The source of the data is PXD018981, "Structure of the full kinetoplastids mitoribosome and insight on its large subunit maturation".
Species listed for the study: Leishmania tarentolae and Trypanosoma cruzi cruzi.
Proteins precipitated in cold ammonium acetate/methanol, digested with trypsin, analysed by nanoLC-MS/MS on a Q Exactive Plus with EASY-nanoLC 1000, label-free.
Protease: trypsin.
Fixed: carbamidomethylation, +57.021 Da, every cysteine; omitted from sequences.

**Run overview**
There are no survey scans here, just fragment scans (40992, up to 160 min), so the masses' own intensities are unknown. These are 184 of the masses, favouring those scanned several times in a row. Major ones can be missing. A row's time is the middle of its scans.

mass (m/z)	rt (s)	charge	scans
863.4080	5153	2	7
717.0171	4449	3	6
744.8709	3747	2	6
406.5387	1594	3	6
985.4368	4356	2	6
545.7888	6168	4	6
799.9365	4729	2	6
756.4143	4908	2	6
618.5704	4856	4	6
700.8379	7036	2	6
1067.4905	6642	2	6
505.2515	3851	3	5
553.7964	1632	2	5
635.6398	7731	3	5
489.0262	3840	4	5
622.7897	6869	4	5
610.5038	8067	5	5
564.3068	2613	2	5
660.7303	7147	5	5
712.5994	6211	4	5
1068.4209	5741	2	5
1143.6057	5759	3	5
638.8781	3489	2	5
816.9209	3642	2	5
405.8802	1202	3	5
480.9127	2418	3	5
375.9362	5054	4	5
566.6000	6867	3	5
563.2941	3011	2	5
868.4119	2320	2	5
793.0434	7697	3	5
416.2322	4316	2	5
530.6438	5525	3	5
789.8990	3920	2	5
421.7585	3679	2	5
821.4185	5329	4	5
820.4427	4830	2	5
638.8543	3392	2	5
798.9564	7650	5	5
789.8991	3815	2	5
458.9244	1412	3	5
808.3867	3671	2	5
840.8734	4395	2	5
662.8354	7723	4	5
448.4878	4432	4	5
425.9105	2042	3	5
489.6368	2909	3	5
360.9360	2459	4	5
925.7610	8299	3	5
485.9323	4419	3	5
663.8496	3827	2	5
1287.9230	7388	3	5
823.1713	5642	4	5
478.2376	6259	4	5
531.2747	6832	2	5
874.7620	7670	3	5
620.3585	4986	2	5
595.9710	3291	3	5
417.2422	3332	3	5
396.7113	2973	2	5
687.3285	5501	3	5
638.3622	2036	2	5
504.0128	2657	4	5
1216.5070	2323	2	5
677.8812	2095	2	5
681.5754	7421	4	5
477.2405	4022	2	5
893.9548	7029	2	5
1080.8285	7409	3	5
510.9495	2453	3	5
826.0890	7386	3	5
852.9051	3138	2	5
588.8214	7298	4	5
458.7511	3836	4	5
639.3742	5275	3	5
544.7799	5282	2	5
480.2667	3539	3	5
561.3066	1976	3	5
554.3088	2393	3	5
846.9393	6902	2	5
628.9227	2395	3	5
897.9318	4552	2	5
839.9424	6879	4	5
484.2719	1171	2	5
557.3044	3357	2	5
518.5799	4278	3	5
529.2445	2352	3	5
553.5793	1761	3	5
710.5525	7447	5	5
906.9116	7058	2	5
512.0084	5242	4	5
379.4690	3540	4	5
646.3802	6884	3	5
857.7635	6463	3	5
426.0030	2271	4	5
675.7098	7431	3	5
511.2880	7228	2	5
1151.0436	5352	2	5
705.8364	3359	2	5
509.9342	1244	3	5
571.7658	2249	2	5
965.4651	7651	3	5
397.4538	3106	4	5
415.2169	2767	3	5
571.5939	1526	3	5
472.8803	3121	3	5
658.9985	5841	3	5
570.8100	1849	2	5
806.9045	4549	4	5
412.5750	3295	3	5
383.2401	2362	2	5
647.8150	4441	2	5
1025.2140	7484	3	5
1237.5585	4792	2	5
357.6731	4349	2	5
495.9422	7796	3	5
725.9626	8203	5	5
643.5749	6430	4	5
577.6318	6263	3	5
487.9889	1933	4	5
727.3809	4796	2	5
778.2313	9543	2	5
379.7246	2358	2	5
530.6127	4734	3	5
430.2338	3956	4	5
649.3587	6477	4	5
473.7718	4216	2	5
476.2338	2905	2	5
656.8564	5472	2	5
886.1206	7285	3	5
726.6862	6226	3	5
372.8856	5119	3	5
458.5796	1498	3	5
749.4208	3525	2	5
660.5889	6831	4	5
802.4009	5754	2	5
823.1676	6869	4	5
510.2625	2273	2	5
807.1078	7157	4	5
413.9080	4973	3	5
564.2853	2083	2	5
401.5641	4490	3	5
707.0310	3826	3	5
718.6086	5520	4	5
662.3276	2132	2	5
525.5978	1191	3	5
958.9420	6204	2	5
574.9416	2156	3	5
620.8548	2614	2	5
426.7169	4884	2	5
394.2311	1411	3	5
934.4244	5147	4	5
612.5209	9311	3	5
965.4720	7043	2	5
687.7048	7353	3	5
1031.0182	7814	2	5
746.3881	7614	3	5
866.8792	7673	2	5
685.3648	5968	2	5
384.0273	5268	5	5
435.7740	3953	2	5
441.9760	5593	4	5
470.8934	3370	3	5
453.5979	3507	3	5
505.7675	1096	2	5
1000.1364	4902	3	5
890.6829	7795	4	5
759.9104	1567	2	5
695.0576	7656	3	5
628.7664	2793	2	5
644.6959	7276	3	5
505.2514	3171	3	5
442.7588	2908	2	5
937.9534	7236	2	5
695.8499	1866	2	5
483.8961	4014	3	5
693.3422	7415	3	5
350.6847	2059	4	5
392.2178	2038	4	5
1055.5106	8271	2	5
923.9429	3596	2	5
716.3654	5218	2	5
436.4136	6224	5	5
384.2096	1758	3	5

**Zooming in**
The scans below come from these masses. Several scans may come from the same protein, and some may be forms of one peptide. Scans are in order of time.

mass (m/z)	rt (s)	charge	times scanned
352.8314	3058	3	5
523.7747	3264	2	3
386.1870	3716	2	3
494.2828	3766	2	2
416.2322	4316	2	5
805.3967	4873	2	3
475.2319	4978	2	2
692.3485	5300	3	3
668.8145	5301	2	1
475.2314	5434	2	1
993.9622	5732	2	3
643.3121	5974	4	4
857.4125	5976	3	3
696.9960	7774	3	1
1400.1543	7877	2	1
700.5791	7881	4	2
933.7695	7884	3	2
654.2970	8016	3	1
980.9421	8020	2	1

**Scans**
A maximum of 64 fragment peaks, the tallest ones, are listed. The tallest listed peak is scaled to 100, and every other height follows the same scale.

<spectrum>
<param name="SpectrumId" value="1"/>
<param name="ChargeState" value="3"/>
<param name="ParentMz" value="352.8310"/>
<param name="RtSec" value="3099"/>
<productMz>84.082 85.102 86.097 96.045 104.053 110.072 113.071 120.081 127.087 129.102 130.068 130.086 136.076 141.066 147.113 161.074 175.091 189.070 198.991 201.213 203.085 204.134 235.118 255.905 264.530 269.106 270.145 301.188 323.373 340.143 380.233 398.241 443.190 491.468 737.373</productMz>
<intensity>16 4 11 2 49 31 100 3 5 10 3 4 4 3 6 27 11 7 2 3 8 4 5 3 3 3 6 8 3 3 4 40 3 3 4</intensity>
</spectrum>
Fragment assignments: 147.113 y1; 204.134 y2; 301.188 y3; 398.241 y4; 737.373 y7; 189.070 b2; 129.102 y1-H2O; 130.086 y1-NH3; 380.233 y4-H2O; 161.074 a2; 175.091 int. MA-CO; 203.085 int. MA; 235.118 int. HP; 269.106 int. MH; 340.143 int. AMH; 84.082 Imm-K-NH3; 104.053 Imm-M; 110.072 Imm-H
ID: GMMAMHPPGK (0.99)
Protein: Uncharacterized protein (LtaPh_3618400, A0A640KW77)

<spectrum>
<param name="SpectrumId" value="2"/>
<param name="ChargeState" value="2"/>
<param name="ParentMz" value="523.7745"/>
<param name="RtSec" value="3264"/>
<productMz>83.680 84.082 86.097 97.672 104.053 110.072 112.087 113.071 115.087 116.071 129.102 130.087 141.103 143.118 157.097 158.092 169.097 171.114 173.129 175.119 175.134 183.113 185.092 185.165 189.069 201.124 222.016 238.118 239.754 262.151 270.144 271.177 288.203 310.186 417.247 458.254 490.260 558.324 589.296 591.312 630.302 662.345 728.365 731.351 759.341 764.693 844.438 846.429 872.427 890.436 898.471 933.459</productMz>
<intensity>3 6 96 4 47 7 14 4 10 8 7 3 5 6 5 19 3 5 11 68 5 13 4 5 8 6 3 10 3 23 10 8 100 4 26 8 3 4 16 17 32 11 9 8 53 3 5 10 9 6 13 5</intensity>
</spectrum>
Fragment assignments: 175.119 y1; 288.203 y2; 417.247 y3; 589.296 y5; 189.069 b2; 458.254 b4; 630.302 b6; 759.341 b7; 872.427 b8; 158.092 y1-NH3; 271.177 y2-NH3; 728.365 y6-NH3; 898.471 y8-NH3; 731.351 a7; 844.438 a8; 143.118 int. GL-CO; 171.114 int. GL; 86.097 Imm-L/I; 104.053 Imm-M; 112.087 Imm-R-NH3
ID: MGLRGDELR (0.99)
Protein: Uncharacterized protein (LtaPh_3618400, A0A640KW77)

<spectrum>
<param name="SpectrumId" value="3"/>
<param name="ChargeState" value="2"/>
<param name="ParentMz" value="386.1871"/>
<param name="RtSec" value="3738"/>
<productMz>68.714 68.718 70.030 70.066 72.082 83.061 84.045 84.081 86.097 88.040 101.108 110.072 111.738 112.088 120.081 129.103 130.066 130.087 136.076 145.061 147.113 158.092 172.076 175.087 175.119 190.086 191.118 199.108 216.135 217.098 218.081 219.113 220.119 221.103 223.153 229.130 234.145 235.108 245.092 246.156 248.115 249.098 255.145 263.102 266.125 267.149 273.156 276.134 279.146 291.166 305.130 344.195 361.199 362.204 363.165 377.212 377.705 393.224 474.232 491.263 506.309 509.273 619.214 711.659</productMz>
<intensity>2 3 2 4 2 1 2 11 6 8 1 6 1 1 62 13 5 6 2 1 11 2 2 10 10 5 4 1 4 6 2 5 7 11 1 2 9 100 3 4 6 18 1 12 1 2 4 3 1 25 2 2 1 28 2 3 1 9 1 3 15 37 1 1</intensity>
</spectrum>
Fragment assignments: 147.113 y1; 234.145 y2; 291.166 y3; 362.204 y4; 509.273 y5; 263.102 b2; 129.103 y1-H2O; 130.087 y1-NH3; 216.135 y2-H2O; 273.156 y3-H2O; 344.195 y4-H2O; 491.263 y5-H2O; 245.092 b2-H2O; 88.040 a1; 235.108 a2; 145.061 int. GS; 191.118 int. FA-CO; 219.113 int. FA; 276.134 int. FAG; 363.165 int. FAGS; 84.081 Imm-K-NH3; 101.108 Imm-K; 120.081 Imm-F
ID: DFFAGSK (0.90)
Protein: Uncharacterized protein (LtaPh_3618400, A0A640KW77)

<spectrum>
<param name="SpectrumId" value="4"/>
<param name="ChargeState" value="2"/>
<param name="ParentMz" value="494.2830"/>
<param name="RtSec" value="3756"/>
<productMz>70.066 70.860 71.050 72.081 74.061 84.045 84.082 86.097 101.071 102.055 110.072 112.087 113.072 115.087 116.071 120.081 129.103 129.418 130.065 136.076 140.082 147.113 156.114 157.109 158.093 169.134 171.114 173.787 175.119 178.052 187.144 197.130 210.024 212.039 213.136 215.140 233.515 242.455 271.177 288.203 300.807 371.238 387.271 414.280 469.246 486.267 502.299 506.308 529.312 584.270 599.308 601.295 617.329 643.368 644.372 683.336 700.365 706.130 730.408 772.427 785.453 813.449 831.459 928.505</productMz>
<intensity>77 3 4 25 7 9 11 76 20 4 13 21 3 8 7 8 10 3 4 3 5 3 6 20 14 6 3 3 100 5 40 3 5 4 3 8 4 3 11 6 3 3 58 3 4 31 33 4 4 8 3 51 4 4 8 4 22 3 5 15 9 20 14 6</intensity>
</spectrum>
Fragment assignments: 175.119 y1; 288.203 y2; 387.271 y3; 502.299 y4; 617.329 y5; 730.408 y6; 831.459 y7; 371.238 b3; 486.267 b4; 601.295 b5; 700.365 b6; 813.449 b7; 157.109 y1-H2O; 158.093 y1-NH3; 271.177 y2-NH3; 469.246 b4-NH3; 584.270 b5-NH3; 683.336 b6-NH3; 785.453 a7; 187.144 int. TL-CO; 197.130 int. TL-H2O; 215.140 int. TL; 72.081 Imm-V; 74.061 Imm-T; 86.097 Imm-L/I; 112.087 Imm-R-NH3
ID: RTLDDVLR (0.99)
Protein: Uncharacterized protein (LtaPh_3618400, A0A640KW77)

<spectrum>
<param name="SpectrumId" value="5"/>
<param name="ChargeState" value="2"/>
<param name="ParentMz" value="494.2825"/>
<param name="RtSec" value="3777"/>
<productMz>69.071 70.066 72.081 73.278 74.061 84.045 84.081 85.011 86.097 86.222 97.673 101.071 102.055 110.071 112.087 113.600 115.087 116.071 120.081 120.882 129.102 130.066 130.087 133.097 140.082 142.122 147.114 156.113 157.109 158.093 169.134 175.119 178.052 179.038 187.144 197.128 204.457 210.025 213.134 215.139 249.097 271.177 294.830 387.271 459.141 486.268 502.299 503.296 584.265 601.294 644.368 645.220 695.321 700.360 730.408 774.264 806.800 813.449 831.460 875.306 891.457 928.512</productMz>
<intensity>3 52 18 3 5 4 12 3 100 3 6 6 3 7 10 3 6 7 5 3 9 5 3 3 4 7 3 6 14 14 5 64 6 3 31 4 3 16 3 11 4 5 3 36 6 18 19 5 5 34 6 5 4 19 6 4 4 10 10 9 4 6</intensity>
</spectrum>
The same precursor as scan 4 and at about the same time. Recurring here: scan 4's b5, b6, b7, y1, y3, y4, y6 and y7.
Fragment assignments: 175.119 y1; 387.271 y3; 502.299 y4; 730.408 y6; 831.460 y7; 486.268 b4; 601.294 b5; 700.360 b6; 813.449 b7; 157.109 y1-H2O; 158.093 y1-NH3; 271.177 y2-NH3; 584.265 b5-NH3; 187.144 int. TL-CO; 197.128 int. TL-H2O; 215.139 int. TL; 72.081 Imm-V; 74.061 Imm-T; 86.097 Imm-L/I; 112.087 Imm-R-NH3
ID: RTLDDVLR (0.99)
Protein: Uncharacterized protein (LtaPh_3618400, A0A640KW77)

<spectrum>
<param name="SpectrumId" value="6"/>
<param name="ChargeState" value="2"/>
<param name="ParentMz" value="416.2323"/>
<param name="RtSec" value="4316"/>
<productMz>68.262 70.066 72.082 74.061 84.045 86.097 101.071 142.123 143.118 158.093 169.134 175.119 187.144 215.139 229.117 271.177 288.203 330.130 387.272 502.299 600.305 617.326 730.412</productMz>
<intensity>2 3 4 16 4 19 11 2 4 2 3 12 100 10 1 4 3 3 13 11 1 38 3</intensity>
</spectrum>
Compared with scan 5, the neutral mass is about 156.10 Da lighter. The peaks in common include scan 5's y1, y3, y4 and y6.
Fragment assignments: 175.119 y1; 288.203 y2; 387.272 y3; 502.299 y4; 617.326 y5; 730.412 y6; 215.139 b2; 158.093 y1-NH3; 271.177 y2-NH3; 600.305 y5-NH3; 74.061 a1; 187.144 a2; 229.117 int. LD; 330.130 int. DDV; 72.082 Imm-V; 86.097 Imm-L/I
ID: TLDDVLR (0.99)
Protein: Uncharacterized protein (LtaPh_3618400, A0A640KW77)

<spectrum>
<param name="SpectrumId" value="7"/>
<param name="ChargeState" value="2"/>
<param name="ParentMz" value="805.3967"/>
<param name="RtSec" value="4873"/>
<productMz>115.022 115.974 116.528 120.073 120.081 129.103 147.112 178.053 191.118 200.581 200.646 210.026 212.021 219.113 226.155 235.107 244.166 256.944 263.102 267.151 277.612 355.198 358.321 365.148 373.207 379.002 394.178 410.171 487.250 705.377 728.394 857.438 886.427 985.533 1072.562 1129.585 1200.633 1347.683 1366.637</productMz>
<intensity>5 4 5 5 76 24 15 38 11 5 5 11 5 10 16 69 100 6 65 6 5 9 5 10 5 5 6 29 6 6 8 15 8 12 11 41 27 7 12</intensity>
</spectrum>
Relative to scan 3, this peptide measures about 838.42 Da heavier. Shared peaks include scan 3's b2 and y1. Shifted by that mass: scan 3's y2 to 1072.562 (y9 here), y3 to 1129.585 (y10 here), y4 to 1200.633 (y11 here), y5 to 1347.683 (y12 here).
Fragment assignments: 147.112 y1; 244.166 y2; 373.207 y3; 487.250 y4; 728.394 y6; 857.438 y7; 985.533 y8; 1072.562 y9; 1129.585 y10; 1200.633 y11; 1347.683 y12; 263.102 b2; 410.171 b3; 1366.637 b12; 129.103 y1-H2O; 226.155 y2-H2O; 355.198 y3-H2O; 235.107 a2; 191.118 int. FA-CO; 219.113 int. FA; 120.081 Imm-F
ID: DFFAGSKEQLNEPK (0.99)
Protein: Uncharacterized protein (LtaPh_3618400, A0A640KW77)

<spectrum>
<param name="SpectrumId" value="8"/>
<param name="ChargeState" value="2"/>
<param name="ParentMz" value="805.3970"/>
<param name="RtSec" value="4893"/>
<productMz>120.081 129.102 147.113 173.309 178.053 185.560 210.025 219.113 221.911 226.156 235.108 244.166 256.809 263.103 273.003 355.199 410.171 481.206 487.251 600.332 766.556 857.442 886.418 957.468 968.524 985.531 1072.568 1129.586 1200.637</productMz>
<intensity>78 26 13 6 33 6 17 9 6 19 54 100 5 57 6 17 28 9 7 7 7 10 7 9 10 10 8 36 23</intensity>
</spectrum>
The same precursor as scan 7 and at about the same time. Recurring here: scan 7's b3, y1, y2, y4, y7, y8, y9 and y10.
Fragment assignments: 147.113 y1; 244.166 y2; 487.251 y4; 600.332 y5; 857.442 y7; 985.531 y8; 1072.568 y9; 1129.586 y10; 263.103 b2; 410.171 b3; 481.206 b4; 129.102 y1-H2O; 226.156 y2-H2O; 355.199 y3-H2O; 235.108 a2; 219.113 int. FA; 120.081 Imm-F
ID: DFFAGSKEQLNEPK (0.99)
Protein: Uncharacterized protein (LtaPh_3618400, A0A640KW77)

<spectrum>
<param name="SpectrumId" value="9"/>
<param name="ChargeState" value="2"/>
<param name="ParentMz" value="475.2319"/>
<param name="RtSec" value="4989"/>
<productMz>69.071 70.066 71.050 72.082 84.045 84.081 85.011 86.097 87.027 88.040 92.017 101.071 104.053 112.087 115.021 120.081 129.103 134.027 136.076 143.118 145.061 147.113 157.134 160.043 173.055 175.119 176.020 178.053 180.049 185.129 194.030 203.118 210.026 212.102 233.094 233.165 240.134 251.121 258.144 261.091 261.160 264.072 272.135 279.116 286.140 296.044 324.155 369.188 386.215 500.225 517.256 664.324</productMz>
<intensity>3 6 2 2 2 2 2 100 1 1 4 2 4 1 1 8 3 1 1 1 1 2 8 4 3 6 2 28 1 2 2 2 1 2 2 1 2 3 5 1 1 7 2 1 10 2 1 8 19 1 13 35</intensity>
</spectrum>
Fragment assignments: 175.119 y1; 386.215 y3; 517.256 y4; 664.324 y5; 173.055 b2; 286.140 b3; 272.135 y2-NH3; 369.188 y3-NH3; 500.225 y4-NH3; 324.155 y5-NH3++; 88.040 a1; 145.061 a2; 258.144 a3; 212.102 int. PN; 233.165 int. IF-CO; 251.121 int. FM-CO; 261.160 int. IF; 279.116 int. FM; 70.066 Imm-P; 86.097 Imm-L/I; 104.053 Imm-M; 112.087 Imm-R-NH3; 120.081 Imm-F
ID: DGIFMPNR (0.99)
Protein: Uncharacterized protein (LtaPh_3618400, A0A640KW77)

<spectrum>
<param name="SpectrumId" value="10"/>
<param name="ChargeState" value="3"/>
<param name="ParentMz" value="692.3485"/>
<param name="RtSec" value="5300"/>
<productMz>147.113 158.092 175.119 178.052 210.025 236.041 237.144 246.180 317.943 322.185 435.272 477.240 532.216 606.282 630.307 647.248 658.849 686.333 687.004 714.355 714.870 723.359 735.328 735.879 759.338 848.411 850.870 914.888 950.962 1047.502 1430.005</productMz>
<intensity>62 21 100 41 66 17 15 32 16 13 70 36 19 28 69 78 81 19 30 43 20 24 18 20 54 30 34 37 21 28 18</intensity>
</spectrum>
Against scan 2, the neutral mass is about 1028.49 Da heavier. Shared peaks include that scan's b6, b7 and y1.
Fragment assignments: 175.119 y1; 477.240 y4; 606.282 y5; 735.328 y6; 848.411 y7; 1047.502 y9; 658.849 y11++; 723.359 y12++; 630.307 b6; 759.338 b7; 950.962 b17++; 158.092 y1-NH3; 714.355 y12-H2O++; 714.870 y12-NH3++; 686.333 p-H2O+++
ID: MGLRGDELRAQLEESQSR (0.90)
Protein: Uncharacterized protein (LtaPh_3618400, A0A640KW77)

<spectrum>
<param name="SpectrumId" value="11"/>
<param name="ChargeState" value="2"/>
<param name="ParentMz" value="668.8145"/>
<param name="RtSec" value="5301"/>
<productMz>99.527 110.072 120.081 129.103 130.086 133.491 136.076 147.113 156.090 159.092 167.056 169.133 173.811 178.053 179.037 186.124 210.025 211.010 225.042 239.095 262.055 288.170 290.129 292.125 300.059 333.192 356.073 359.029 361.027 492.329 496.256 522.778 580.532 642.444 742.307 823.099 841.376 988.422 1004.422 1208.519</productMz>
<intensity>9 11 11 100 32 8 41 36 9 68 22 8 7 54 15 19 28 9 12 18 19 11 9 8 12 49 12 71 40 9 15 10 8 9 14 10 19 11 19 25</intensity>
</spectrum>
Fragment assignments: 147.113 y1; 333.192 y2; 496.256 y3; 988.422 y7; 1208.519 y9; 186.124 b2; 742.307 b6; 841.376 b7; 1004.422 b8; 129.103 y1-H2O; 130.086 y1-NH3; 136.076 Imm-Y; 159.092 Imm-W
ID: KGYYDDVYWK (0.99)
Protein: Uncharacterized protein (LtaPh_3618400, A0A640KW77)

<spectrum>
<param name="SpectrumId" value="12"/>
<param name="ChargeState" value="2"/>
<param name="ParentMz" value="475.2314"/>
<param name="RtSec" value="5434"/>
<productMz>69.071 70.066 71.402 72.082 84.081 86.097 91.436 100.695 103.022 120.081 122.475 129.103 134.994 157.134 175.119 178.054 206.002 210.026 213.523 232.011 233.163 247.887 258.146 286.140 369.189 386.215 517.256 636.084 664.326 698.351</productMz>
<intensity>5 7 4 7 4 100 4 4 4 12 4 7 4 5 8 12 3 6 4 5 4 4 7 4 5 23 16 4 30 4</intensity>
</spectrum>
Same precursor as scan 9, but 7 min later. The peaks in common include scan 9's b3, y1, y3, y4 and y5.
Fragment assignments: 175.119 y1; 386.215 y3; 517.256 y4; 664.326 y5; 286.140 b3; 369.189 y3-NH3; 258.146 a3; 70.066 Imm-P; 86.097 Imm-L/I; 120.081 Imm-F
ID: DGIFMPNR (0.99)
Protein: Uncharacterized protein (LtaPh_3618400, A0A640KW77)

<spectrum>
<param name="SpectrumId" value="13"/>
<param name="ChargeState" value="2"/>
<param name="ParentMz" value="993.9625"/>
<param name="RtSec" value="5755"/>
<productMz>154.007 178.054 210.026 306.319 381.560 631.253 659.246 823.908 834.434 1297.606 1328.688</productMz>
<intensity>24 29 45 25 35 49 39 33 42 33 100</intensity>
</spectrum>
Fragment assignments: 834.434 y7; 1328.688 y12; 659.246 b6; 631.253 a6
ID: GMMAMHPPGKDGIFMPNR (0.60)
Protein: Uncharacterized protein (LtaPh_3618400, A0A640KW77), if the peptide is right

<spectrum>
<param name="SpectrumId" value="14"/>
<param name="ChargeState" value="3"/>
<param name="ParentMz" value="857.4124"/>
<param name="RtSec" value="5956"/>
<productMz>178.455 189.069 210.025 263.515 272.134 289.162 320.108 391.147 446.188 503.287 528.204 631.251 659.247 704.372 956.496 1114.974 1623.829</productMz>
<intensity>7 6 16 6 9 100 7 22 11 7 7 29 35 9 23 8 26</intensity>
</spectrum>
Fragment assignments: 289.162 y2; 956.496 y17++; 189.069 b2; 320.108 b3; 391.147 b4; 659.247 b6; 272.134 y2-NH3; 631.251 a6
ID: GMMAMHPPGKDGIFMPNRVVDNR (0.60)
Protein: Uncharacterized protein (LtaPh_3618400, A0A640KW77), if the peptide is right

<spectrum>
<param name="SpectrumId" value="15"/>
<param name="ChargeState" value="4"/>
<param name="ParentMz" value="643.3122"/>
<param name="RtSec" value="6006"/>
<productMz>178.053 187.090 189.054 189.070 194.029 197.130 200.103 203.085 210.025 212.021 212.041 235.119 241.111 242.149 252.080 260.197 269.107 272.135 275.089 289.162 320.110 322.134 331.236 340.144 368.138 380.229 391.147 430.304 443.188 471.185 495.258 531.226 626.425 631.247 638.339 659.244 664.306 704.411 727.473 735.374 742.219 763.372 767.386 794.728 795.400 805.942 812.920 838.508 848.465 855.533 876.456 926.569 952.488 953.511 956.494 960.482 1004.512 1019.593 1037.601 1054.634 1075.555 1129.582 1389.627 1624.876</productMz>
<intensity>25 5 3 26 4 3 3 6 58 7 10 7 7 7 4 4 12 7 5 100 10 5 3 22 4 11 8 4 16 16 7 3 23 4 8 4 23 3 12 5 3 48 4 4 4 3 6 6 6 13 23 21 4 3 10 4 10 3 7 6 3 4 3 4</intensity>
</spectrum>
Fragment assignments: 289.162 y2; 956.494 y17++; 794.728 y21+++; 189.070 b2; 320.110 b3; 391.147 b4; 659.244 b6; 272.135 y2-NH3; 952.488 y8-NH3; 631.247 a6; 340.144 int. AMH; 380.229 int. PPGK; 471.185 int. MAMH; 495.258 int. PPGKD
ID: GMMAMHPPGKDGIFMPNRVVDNR (0.60)
Protein: Uncharacterized protein (LtaPh_3618400, A0A640KW77), if the peptide is right

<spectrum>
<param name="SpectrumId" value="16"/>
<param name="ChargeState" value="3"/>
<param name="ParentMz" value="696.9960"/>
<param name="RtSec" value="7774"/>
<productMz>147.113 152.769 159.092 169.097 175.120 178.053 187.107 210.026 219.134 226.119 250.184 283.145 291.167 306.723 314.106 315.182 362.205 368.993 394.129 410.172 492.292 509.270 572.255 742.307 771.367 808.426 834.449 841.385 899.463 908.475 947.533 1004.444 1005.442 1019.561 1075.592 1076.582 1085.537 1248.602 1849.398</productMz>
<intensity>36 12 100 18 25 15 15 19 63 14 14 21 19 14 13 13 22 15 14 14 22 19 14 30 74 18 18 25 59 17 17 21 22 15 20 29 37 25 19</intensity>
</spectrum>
Compared with scan 11, the neutral mass is about 752.35 Da heavier. The peaks in common include that scan's b6, b7, b8 and y1. Moved by the same mass: scan 11's y2 to 1085.537 (y9 here), y3 to 1248.602 (y10 here).
Fragment assignments: 147.113 y1; 291.167 y3; 362.205 y4; 509.270 y5; 771.367 y7; 899.463 y8; 1085.537 y9; 1248.602 y10; 742.307 b6; 841.385 b7; 1004.444 b8; 169.097 b2-NH3; 315.182 int. WK; 410.172 int. DFF; 159.092 Imm-W; 1005.442 b8 M+1
ID: KGYYDDVYWKDFFAGSK (0.99)
Protein: Uncharacterized protein (LtaPh_3618400, A0A640KW77)

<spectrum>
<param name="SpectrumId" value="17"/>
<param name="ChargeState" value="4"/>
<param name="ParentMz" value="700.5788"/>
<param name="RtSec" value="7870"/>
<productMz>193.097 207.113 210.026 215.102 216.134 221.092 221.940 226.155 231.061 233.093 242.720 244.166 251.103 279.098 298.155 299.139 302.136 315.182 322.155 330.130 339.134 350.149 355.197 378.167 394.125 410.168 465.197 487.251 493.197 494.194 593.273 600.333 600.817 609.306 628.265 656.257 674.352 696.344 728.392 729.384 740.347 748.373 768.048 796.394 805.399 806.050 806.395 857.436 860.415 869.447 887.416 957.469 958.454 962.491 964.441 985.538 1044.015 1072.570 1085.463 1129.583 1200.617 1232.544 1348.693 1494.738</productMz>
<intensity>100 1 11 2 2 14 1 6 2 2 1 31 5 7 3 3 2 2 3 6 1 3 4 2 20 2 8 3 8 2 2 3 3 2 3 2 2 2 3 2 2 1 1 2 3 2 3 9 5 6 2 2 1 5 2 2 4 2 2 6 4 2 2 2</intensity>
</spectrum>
Against scan 8, the neutral mass is about 1189.51 Da heavier. Recurring here: scan 8's y2, y4, y5, y7, y8, y9 and y10.
Fragment assignments: 244.166 y2; 487.251 y4; 600.333 y5; 728.392 y6; 857.436 y7; 985.538 y8; 1072.570 y9; 1129.583 y10; 1200.617 y11; 600.817 y11++; 674.352 y12++; 1494.738 y13; 805.399 y14++; 869.447 y15++; 962.491 y16++; 1044.015 y17++; 696.344 y17+++; 806.050 y20+++; 860.415 y21+++; 221.092 b2; 226.155 y2-H2O; 355.197 y3-H2O; 796.394 y14-H2O++; 193.097 a2; 215.102 int. DV; 216.134 int. SK; 231.061 int. DD; 251.103 int. YD-CO; 279.098 int. YD; 315.182 int. WK; 322.155 int. YW-CO; 330.130 int. DDV; 350.149 int. YW; 378.167 int. DVY; 394.125 int. YDD; 410.168 int. DFF; 493.197 int. YDDV; 593.273 int. YWKD
ID: GYYDDVYWKDFFAGSKEQLNEPK (0.99)
Protein: Uncharacterized protein (LtaPh_3618400, A0A640KW77)

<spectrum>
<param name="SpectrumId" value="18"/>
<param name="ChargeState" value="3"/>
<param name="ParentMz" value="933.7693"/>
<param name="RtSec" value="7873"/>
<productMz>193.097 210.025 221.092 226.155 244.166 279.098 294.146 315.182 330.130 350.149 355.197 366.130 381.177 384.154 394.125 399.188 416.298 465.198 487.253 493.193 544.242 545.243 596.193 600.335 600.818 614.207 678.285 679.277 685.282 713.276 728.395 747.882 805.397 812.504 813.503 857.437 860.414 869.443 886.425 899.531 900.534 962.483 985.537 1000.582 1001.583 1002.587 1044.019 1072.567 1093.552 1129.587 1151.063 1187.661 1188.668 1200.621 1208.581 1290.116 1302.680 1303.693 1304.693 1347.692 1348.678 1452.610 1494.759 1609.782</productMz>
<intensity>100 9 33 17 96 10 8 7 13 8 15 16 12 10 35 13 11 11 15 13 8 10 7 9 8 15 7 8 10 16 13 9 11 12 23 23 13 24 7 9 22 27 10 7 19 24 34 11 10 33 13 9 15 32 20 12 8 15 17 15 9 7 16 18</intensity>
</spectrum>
The same neutral mass as scan 17, at another charge and at about the same time. Recurring here: that scan's y10, y11, y11++, y13, y14++, y15++, y16++ and y17++.
Fragment assignments: 244.166 y2; 487.253 y4; 600.335 y5; 728.395 y6; 857.437 y7; 985.537 y8; 1072.567 y9; 1129.587 y10; 1200.621 y11; 600.818 y11++; 1347.692 y12; 1494.759 y13; 747.882 y13++; 1609.782 y14; 805.397 y14++; 869.443 y15++; 962.483 y16++; 1044.019 y17++; 1093.552 y18++; 1151.063 y19++; 1208.581 y20++; 1290.116 y21++; 221.092 b2; 384.154 b3; 614.207 b5; 713.276 b6; 1452.610 b11; 226.155 y2-H2O; 355.197 y3-H2O; 596.193 b5-H2O; 193.097 a2; 685.282 a6; 279.098 int. YD; 315.182 int. WK; 330.130 int. DDV; 350.149 int. YW; 394.125 int. YDD; 493.193 int. YDDV
ID: GYYDDVYWKDFFAGSKEQLNEPK (0.99)
Protein: Uncharacterized protein (LtaPh_3618400, A0A640KW77)

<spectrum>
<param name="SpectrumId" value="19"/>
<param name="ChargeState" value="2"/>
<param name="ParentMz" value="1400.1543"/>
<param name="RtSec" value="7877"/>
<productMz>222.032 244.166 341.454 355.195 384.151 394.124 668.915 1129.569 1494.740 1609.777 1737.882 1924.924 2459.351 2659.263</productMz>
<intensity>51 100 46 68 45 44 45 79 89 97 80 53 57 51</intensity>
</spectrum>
The same neutral mass as scan 17, at another charge and at about the same time. Shared peaks include scan 17's y2, y10 and y13.
Fragment assignments: 244.166 y2; 1129.569 y10; 1494.740 y13; 1609.777 y14; 1737.882 y15; 384.151 b3; 355.195 y3-H2O; 394.124 int. YDD
ID: GYYDDVYWKDFFAGSKEQLNEPK (0.90)
Protein: Uncharacterized protein (LtaPh_3618400, A0A640KW77)

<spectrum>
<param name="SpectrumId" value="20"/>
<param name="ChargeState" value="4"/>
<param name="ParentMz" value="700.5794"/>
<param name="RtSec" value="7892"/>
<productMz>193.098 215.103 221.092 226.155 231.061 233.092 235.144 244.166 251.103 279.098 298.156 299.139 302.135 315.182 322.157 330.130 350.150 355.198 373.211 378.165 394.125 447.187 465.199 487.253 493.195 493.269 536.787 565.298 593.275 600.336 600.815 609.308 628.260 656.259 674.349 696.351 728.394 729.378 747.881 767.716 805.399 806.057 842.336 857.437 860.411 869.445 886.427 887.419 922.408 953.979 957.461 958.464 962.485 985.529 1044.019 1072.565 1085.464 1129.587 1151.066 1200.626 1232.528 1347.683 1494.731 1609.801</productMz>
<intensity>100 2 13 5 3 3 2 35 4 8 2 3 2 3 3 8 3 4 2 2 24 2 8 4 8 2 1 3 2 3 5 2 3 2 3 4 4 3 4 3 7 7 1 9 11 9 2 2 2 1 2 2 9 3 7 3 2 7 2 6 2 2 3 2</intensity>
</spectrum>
The same precursor as scan 17 and at about the same time. The peaks in common include scan 17's y12++, y14++, y15++, y16++, y17++, y17+++, y20+++ and y21+++.
Fragment assignments: 244.166 y2; 373.211 y3; 487.253 y4; 600.336 y5; 728.394 y6; 857.437 y7; 985.529 y8; 493.269 y8++; 1072.565 y9; 536.787 y9++; 1129.587 y10; 565.298 y10++; 1200.626 y11; 600.815 y11++; 1347.683 y12; 674.349 y12++; 747.881 y13++; 1609.801 y14; 805.399 y14++; 869.445 y15++; 962.485 y16++; 1044.019 y17++; 696.351 y17+++; 729.378 y18+++; 1151.066 y19++; 767.716 y19+++; 806.057 y20+++; 860.411 y21+++; 221.092 b2; 226.155 y2-H2O; 355.198 y3-H2O; 953.979 y16-NH3++; 193.098 a2; 215.103 int. DV; 231.061 int. DD; 251.103 int. YD-CO; 279.098 int. YD; 315.182 int. WK; 322.157 int. YW-CO; 330.130 int. DDV; 350.150 int. YW; 378.165 int. DVY; 394.125 int. YDD; 493.195 int. YDDV; 593.275 int. YWKD
ID: GYYDDVYWKDFFAGSKEQLNEPK (0.99)
Protein: Uncharacterized protein (LtaPh_3618400, A0A640KW77)

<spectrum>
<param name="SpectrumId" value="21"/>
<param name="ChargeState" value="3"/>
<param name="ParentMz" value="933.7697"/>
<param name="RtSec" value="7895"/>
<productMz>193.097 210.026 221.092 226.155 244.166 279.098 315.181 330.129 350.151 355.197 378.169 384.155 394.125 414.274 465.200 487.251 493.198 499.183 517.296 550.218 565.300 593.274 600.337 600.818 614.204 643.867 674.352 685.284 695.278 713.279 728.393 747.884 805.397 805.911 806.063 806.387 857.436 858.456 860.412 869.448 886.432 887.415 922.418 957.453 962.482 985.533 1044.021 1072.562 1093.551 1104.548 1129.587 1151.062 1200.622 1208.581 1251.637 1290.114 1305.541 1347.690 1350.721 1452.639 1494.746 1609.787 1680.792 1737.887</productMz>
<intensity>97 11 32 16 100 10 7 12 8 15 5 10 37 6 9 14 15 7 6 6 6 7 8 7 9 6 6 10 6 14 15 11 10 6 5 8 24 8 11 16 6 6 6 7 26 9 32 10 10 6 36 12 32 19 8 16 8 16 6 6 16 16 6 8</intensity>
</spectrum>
Same neutral mass as scan 17, in a different charge state and at about the same time. Shared peaks include that scan's y11++, y12++, y13, y14++, y15++, y16++, y17++ and y21+++.
Fragment assignments: 244.166 y2; 487.251 y4; 600.337 y5; 728.393 y6; 857.436 y7; 985.533 y8; 1072.562 y9; 1129.587 y10; 565.300 y10++; 1200.622 y11; 600.818 y11++; 1347.690 y12; 674.352 y12++; 1494.746 y13; 747.884 y13++; 1609.787 y14; 805.397 y14++; 1737.887 y15; 869.448 y15++; 962.482 y16++; 1044.021 y17++; 1093.551 y18++; 1151.062 y19++; 1208.581 y20++; 1290.114 y21++; 860.412 y21+++; 221.092 b2; 384.155 b3; 499.183 b4; 614.204 b5; 713.279 b6; 1305.541 b10; 226.155 y2-H2O; 355.197 y3-H2O; 193.097 a2; 685.284 a6; 279.098 int. YD; 315.181 int. WK; 330.129 int. DDV; 350.151 int. YW; 378.169 int. DVY; 394.125 int. YDD; 593.274 int. YWKD
ID: GYYDDVYWKDFFAGSKEQLNEPK (0.99)
Protein: Uncharacterized protein (LtaPh_3618400, A0A640KW77)

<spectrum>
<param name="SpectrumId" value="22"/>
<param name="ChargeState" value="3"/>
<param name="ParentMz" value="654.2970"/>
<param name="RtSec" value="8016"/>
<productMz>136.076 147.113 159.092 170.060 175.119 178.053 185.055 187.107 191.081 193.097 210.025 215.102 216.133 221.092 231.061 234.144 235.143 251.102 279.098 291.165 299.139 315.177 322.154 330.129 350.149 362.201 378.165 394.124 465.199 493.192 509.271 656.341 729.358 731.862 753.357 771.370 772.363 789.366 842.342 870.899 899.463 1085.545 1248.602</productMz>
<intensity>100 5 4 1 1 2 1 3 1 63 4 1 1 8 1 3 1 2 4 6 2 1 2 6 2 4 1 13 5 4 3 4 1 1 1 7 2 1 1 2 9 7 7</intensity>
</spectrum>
Against scan 16, the neutral mass is about 128.10 Da lighter. The peaks in common include that scan's y1, y3, y4, y5, y7, y8, y9 and y10.
Fragment assignments: 147.113 y1; 234.144 y2; 291.165 y3; 362.201 y4; 509.271 y5; 656.341 y6; 771.370 y7; 899.463 y8; 1085.545 y9; 1248.602 y10; 731.862 y12++; 789.366 y13++; 870.899 y14++; 221.092 b2; 216.133 y2-H2O; 753.357 y7-H2O; 193.097 a2; 187.107 int. DV-CO; 215.102 int. DV; 231.061 int. DD; 251.102 int. YD-CO; 279.098 int. YD; 322.154 int. YW-CO; 330.129 int. DDV; 350.149 int. YW; 378.165 int. DVY; 394.124 int. YDD; 493.192 int. YDDV; 136.076 Imm-Y; 159.092 Imm-W
ID: GYYDDVYWKDFFAGSK (0.99)
Protein: Uncharacterized protein (LtaPh_3618400, A0A640KW77)

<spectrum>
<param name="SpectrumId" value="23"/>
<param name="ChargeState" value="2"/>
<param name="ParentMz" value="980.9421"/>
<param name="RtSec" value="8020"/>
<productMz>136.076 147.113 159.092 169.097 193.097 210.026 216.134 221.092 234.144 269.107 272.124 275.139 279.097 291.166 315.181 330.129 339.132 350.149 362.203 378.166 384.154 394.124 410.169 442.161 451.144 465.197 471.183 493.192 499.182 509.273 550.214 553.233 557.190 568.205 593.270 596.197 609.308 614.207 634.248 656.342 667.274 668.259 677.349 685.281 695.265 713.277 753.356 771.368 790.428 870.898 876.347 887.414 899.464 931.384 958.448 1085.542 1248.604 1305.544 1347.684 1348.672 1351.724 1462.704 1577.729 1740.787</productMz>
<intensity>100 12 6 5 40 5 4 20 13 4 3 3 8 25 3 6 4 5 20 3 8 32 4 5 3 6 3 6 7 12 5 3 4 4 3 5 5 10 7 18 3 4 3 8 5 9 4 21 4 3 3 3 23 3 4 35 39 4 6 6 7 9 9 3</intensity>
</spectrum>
The same neutral mass as scan 22, in a different charge state and at about the same time. The peaks in common include scan 22's y4, y5, y6, y7, y8, y9, y10 and y14++.
Fragment assignments: 147.113 y1; 234.144 y2; 291.166 y3; 362.203 y4; 509.273 y5; 656.342 y6; 771.368 y7; 899.464 y8; 1085.542 y9; 1248.604 y10; 1347.684 y11; 1462.704 y12; 1577.729 y13; 1740.787 y14; 870.898 y14++; 221.092 b2; 384.154 b3; 499.182 b4; 614.207 b5; 713.277 b6; 876.347 b7; 1305.544 b10; 216.134 y2-H2O; 753.356 y7-H2O; 596.197 b5-H2O; 695.265 b6-H2O; 193.097 a2; 685.281 a6; 279.097 int. YD; 315.181 int. WK; 330.129 int. DDV; 350.149 int. YW; 378.166 int. DVY; 394.124 int. YDD; 410.169 int. DFF; 442.161 int. YYD; 493.192 int. YDDV; 557.190 int. YYDD; 593.270 int. YWKD; 136.076 Imm-Y; 159.092 Imm-W
ID: GYYDDVYWKDFFAGSK (0.99)
Protein: Uncharacterized protein (LtaPh_3618400, A0A640KW77)
Likely interfering peptide: HMAMYPEATDAQTAAPAFFVLTETAQK, 3+, precursor 980.80. Ions: 269.107 b2; 471.183 b4; 634.248 b5; 677.349 y6; 790.428 y7; 931.384 b8; 1351.724 y12

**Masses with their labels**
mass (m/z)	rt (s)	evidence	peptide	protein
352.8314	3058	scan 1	GMMAMHPPGK	Uncharacterized protein (A0A640KW77)
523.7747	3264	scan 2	MGLRGDELR	Uncharacterized protein (A0A640KW77)
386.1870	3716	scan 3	DFFAGSK	Uncharacterized protein (A0A640KW77)
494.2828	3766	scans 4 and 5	RTLDDVLR	Uncharacterized protein (A0A640KW77)
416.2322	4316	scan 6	TLDDVLR	Uncharacterized protein (A0A640KW77)
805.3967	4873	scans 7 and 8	DFFAGSKEQLNEPK	Uncharacterized protein (A0A640KW77)
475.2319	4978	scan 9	DGIFMPNR	Uncharacterized protein (A0A640KW77)
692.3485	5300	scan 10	MGLRGDELRAQLEESQSR	Uncharacterized protein (A0A640KW77)
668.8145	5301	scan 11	KGYYDDVYWK	Uncharacterized protein (A0A640KW77)
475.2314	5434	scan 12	DGIFMPNR	Uncharacterized protein (A0A640KW77)
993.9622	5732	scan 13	GMMAMHPPGKDGIFMPNR (uncertain)	Uncharacterized protein (A0A640KW77), if the peptide is right
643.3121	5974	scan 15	GMMAMHPPGKDGIFMPNRVVDNR (uncertain)	Uncharacterized protein (A0A640KW77), if the peptide is right
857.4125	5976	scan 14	GMMAMHPPGKDGIFMPNRVVDNR (uncertain)	Uncharacterized protein (A0A640KW77), if the peptide is right
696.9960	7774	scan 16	KGYYDDVYWKDFFAGSK	Uncharacterized protein (A0A640KW77)
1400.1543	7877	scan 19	GYYDDVYWKDFFAGSKEQLNEPK	Uncharacterized protein (A0A640KW77)
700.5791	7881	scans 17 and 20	GYYDDVYWKDFFAGSKEQLNEPK	Uncharacterized protein (A0A640KW77)
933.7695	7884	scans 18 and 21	GYYDDVYWKDFFAGSKEQLNEPK	Uncharacterized protein (A0A640KW77)
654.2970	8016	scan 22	GYYDDVYWKDFFAGSK	Uncharacterized protein (A0A640KW77)
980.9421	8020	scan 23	GYYDDVYWKDFFAGSK	Uncharacterized protein (A0A640KW77)

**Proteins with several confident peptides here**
- Scans 1, 2, 3, 4, 5, 6, 7, 8, 9, 10, 11, 12, 16, 17, 18, 19, 20, 21, 22 and 23: 12 peptides of Uncharacterized protein (LtaPh_3618400, A0A640KW77). These scans cover residues 312-329, 341-382 and 390-397 of its 431 residues. Scans 13, 14 and 15 may belong here too.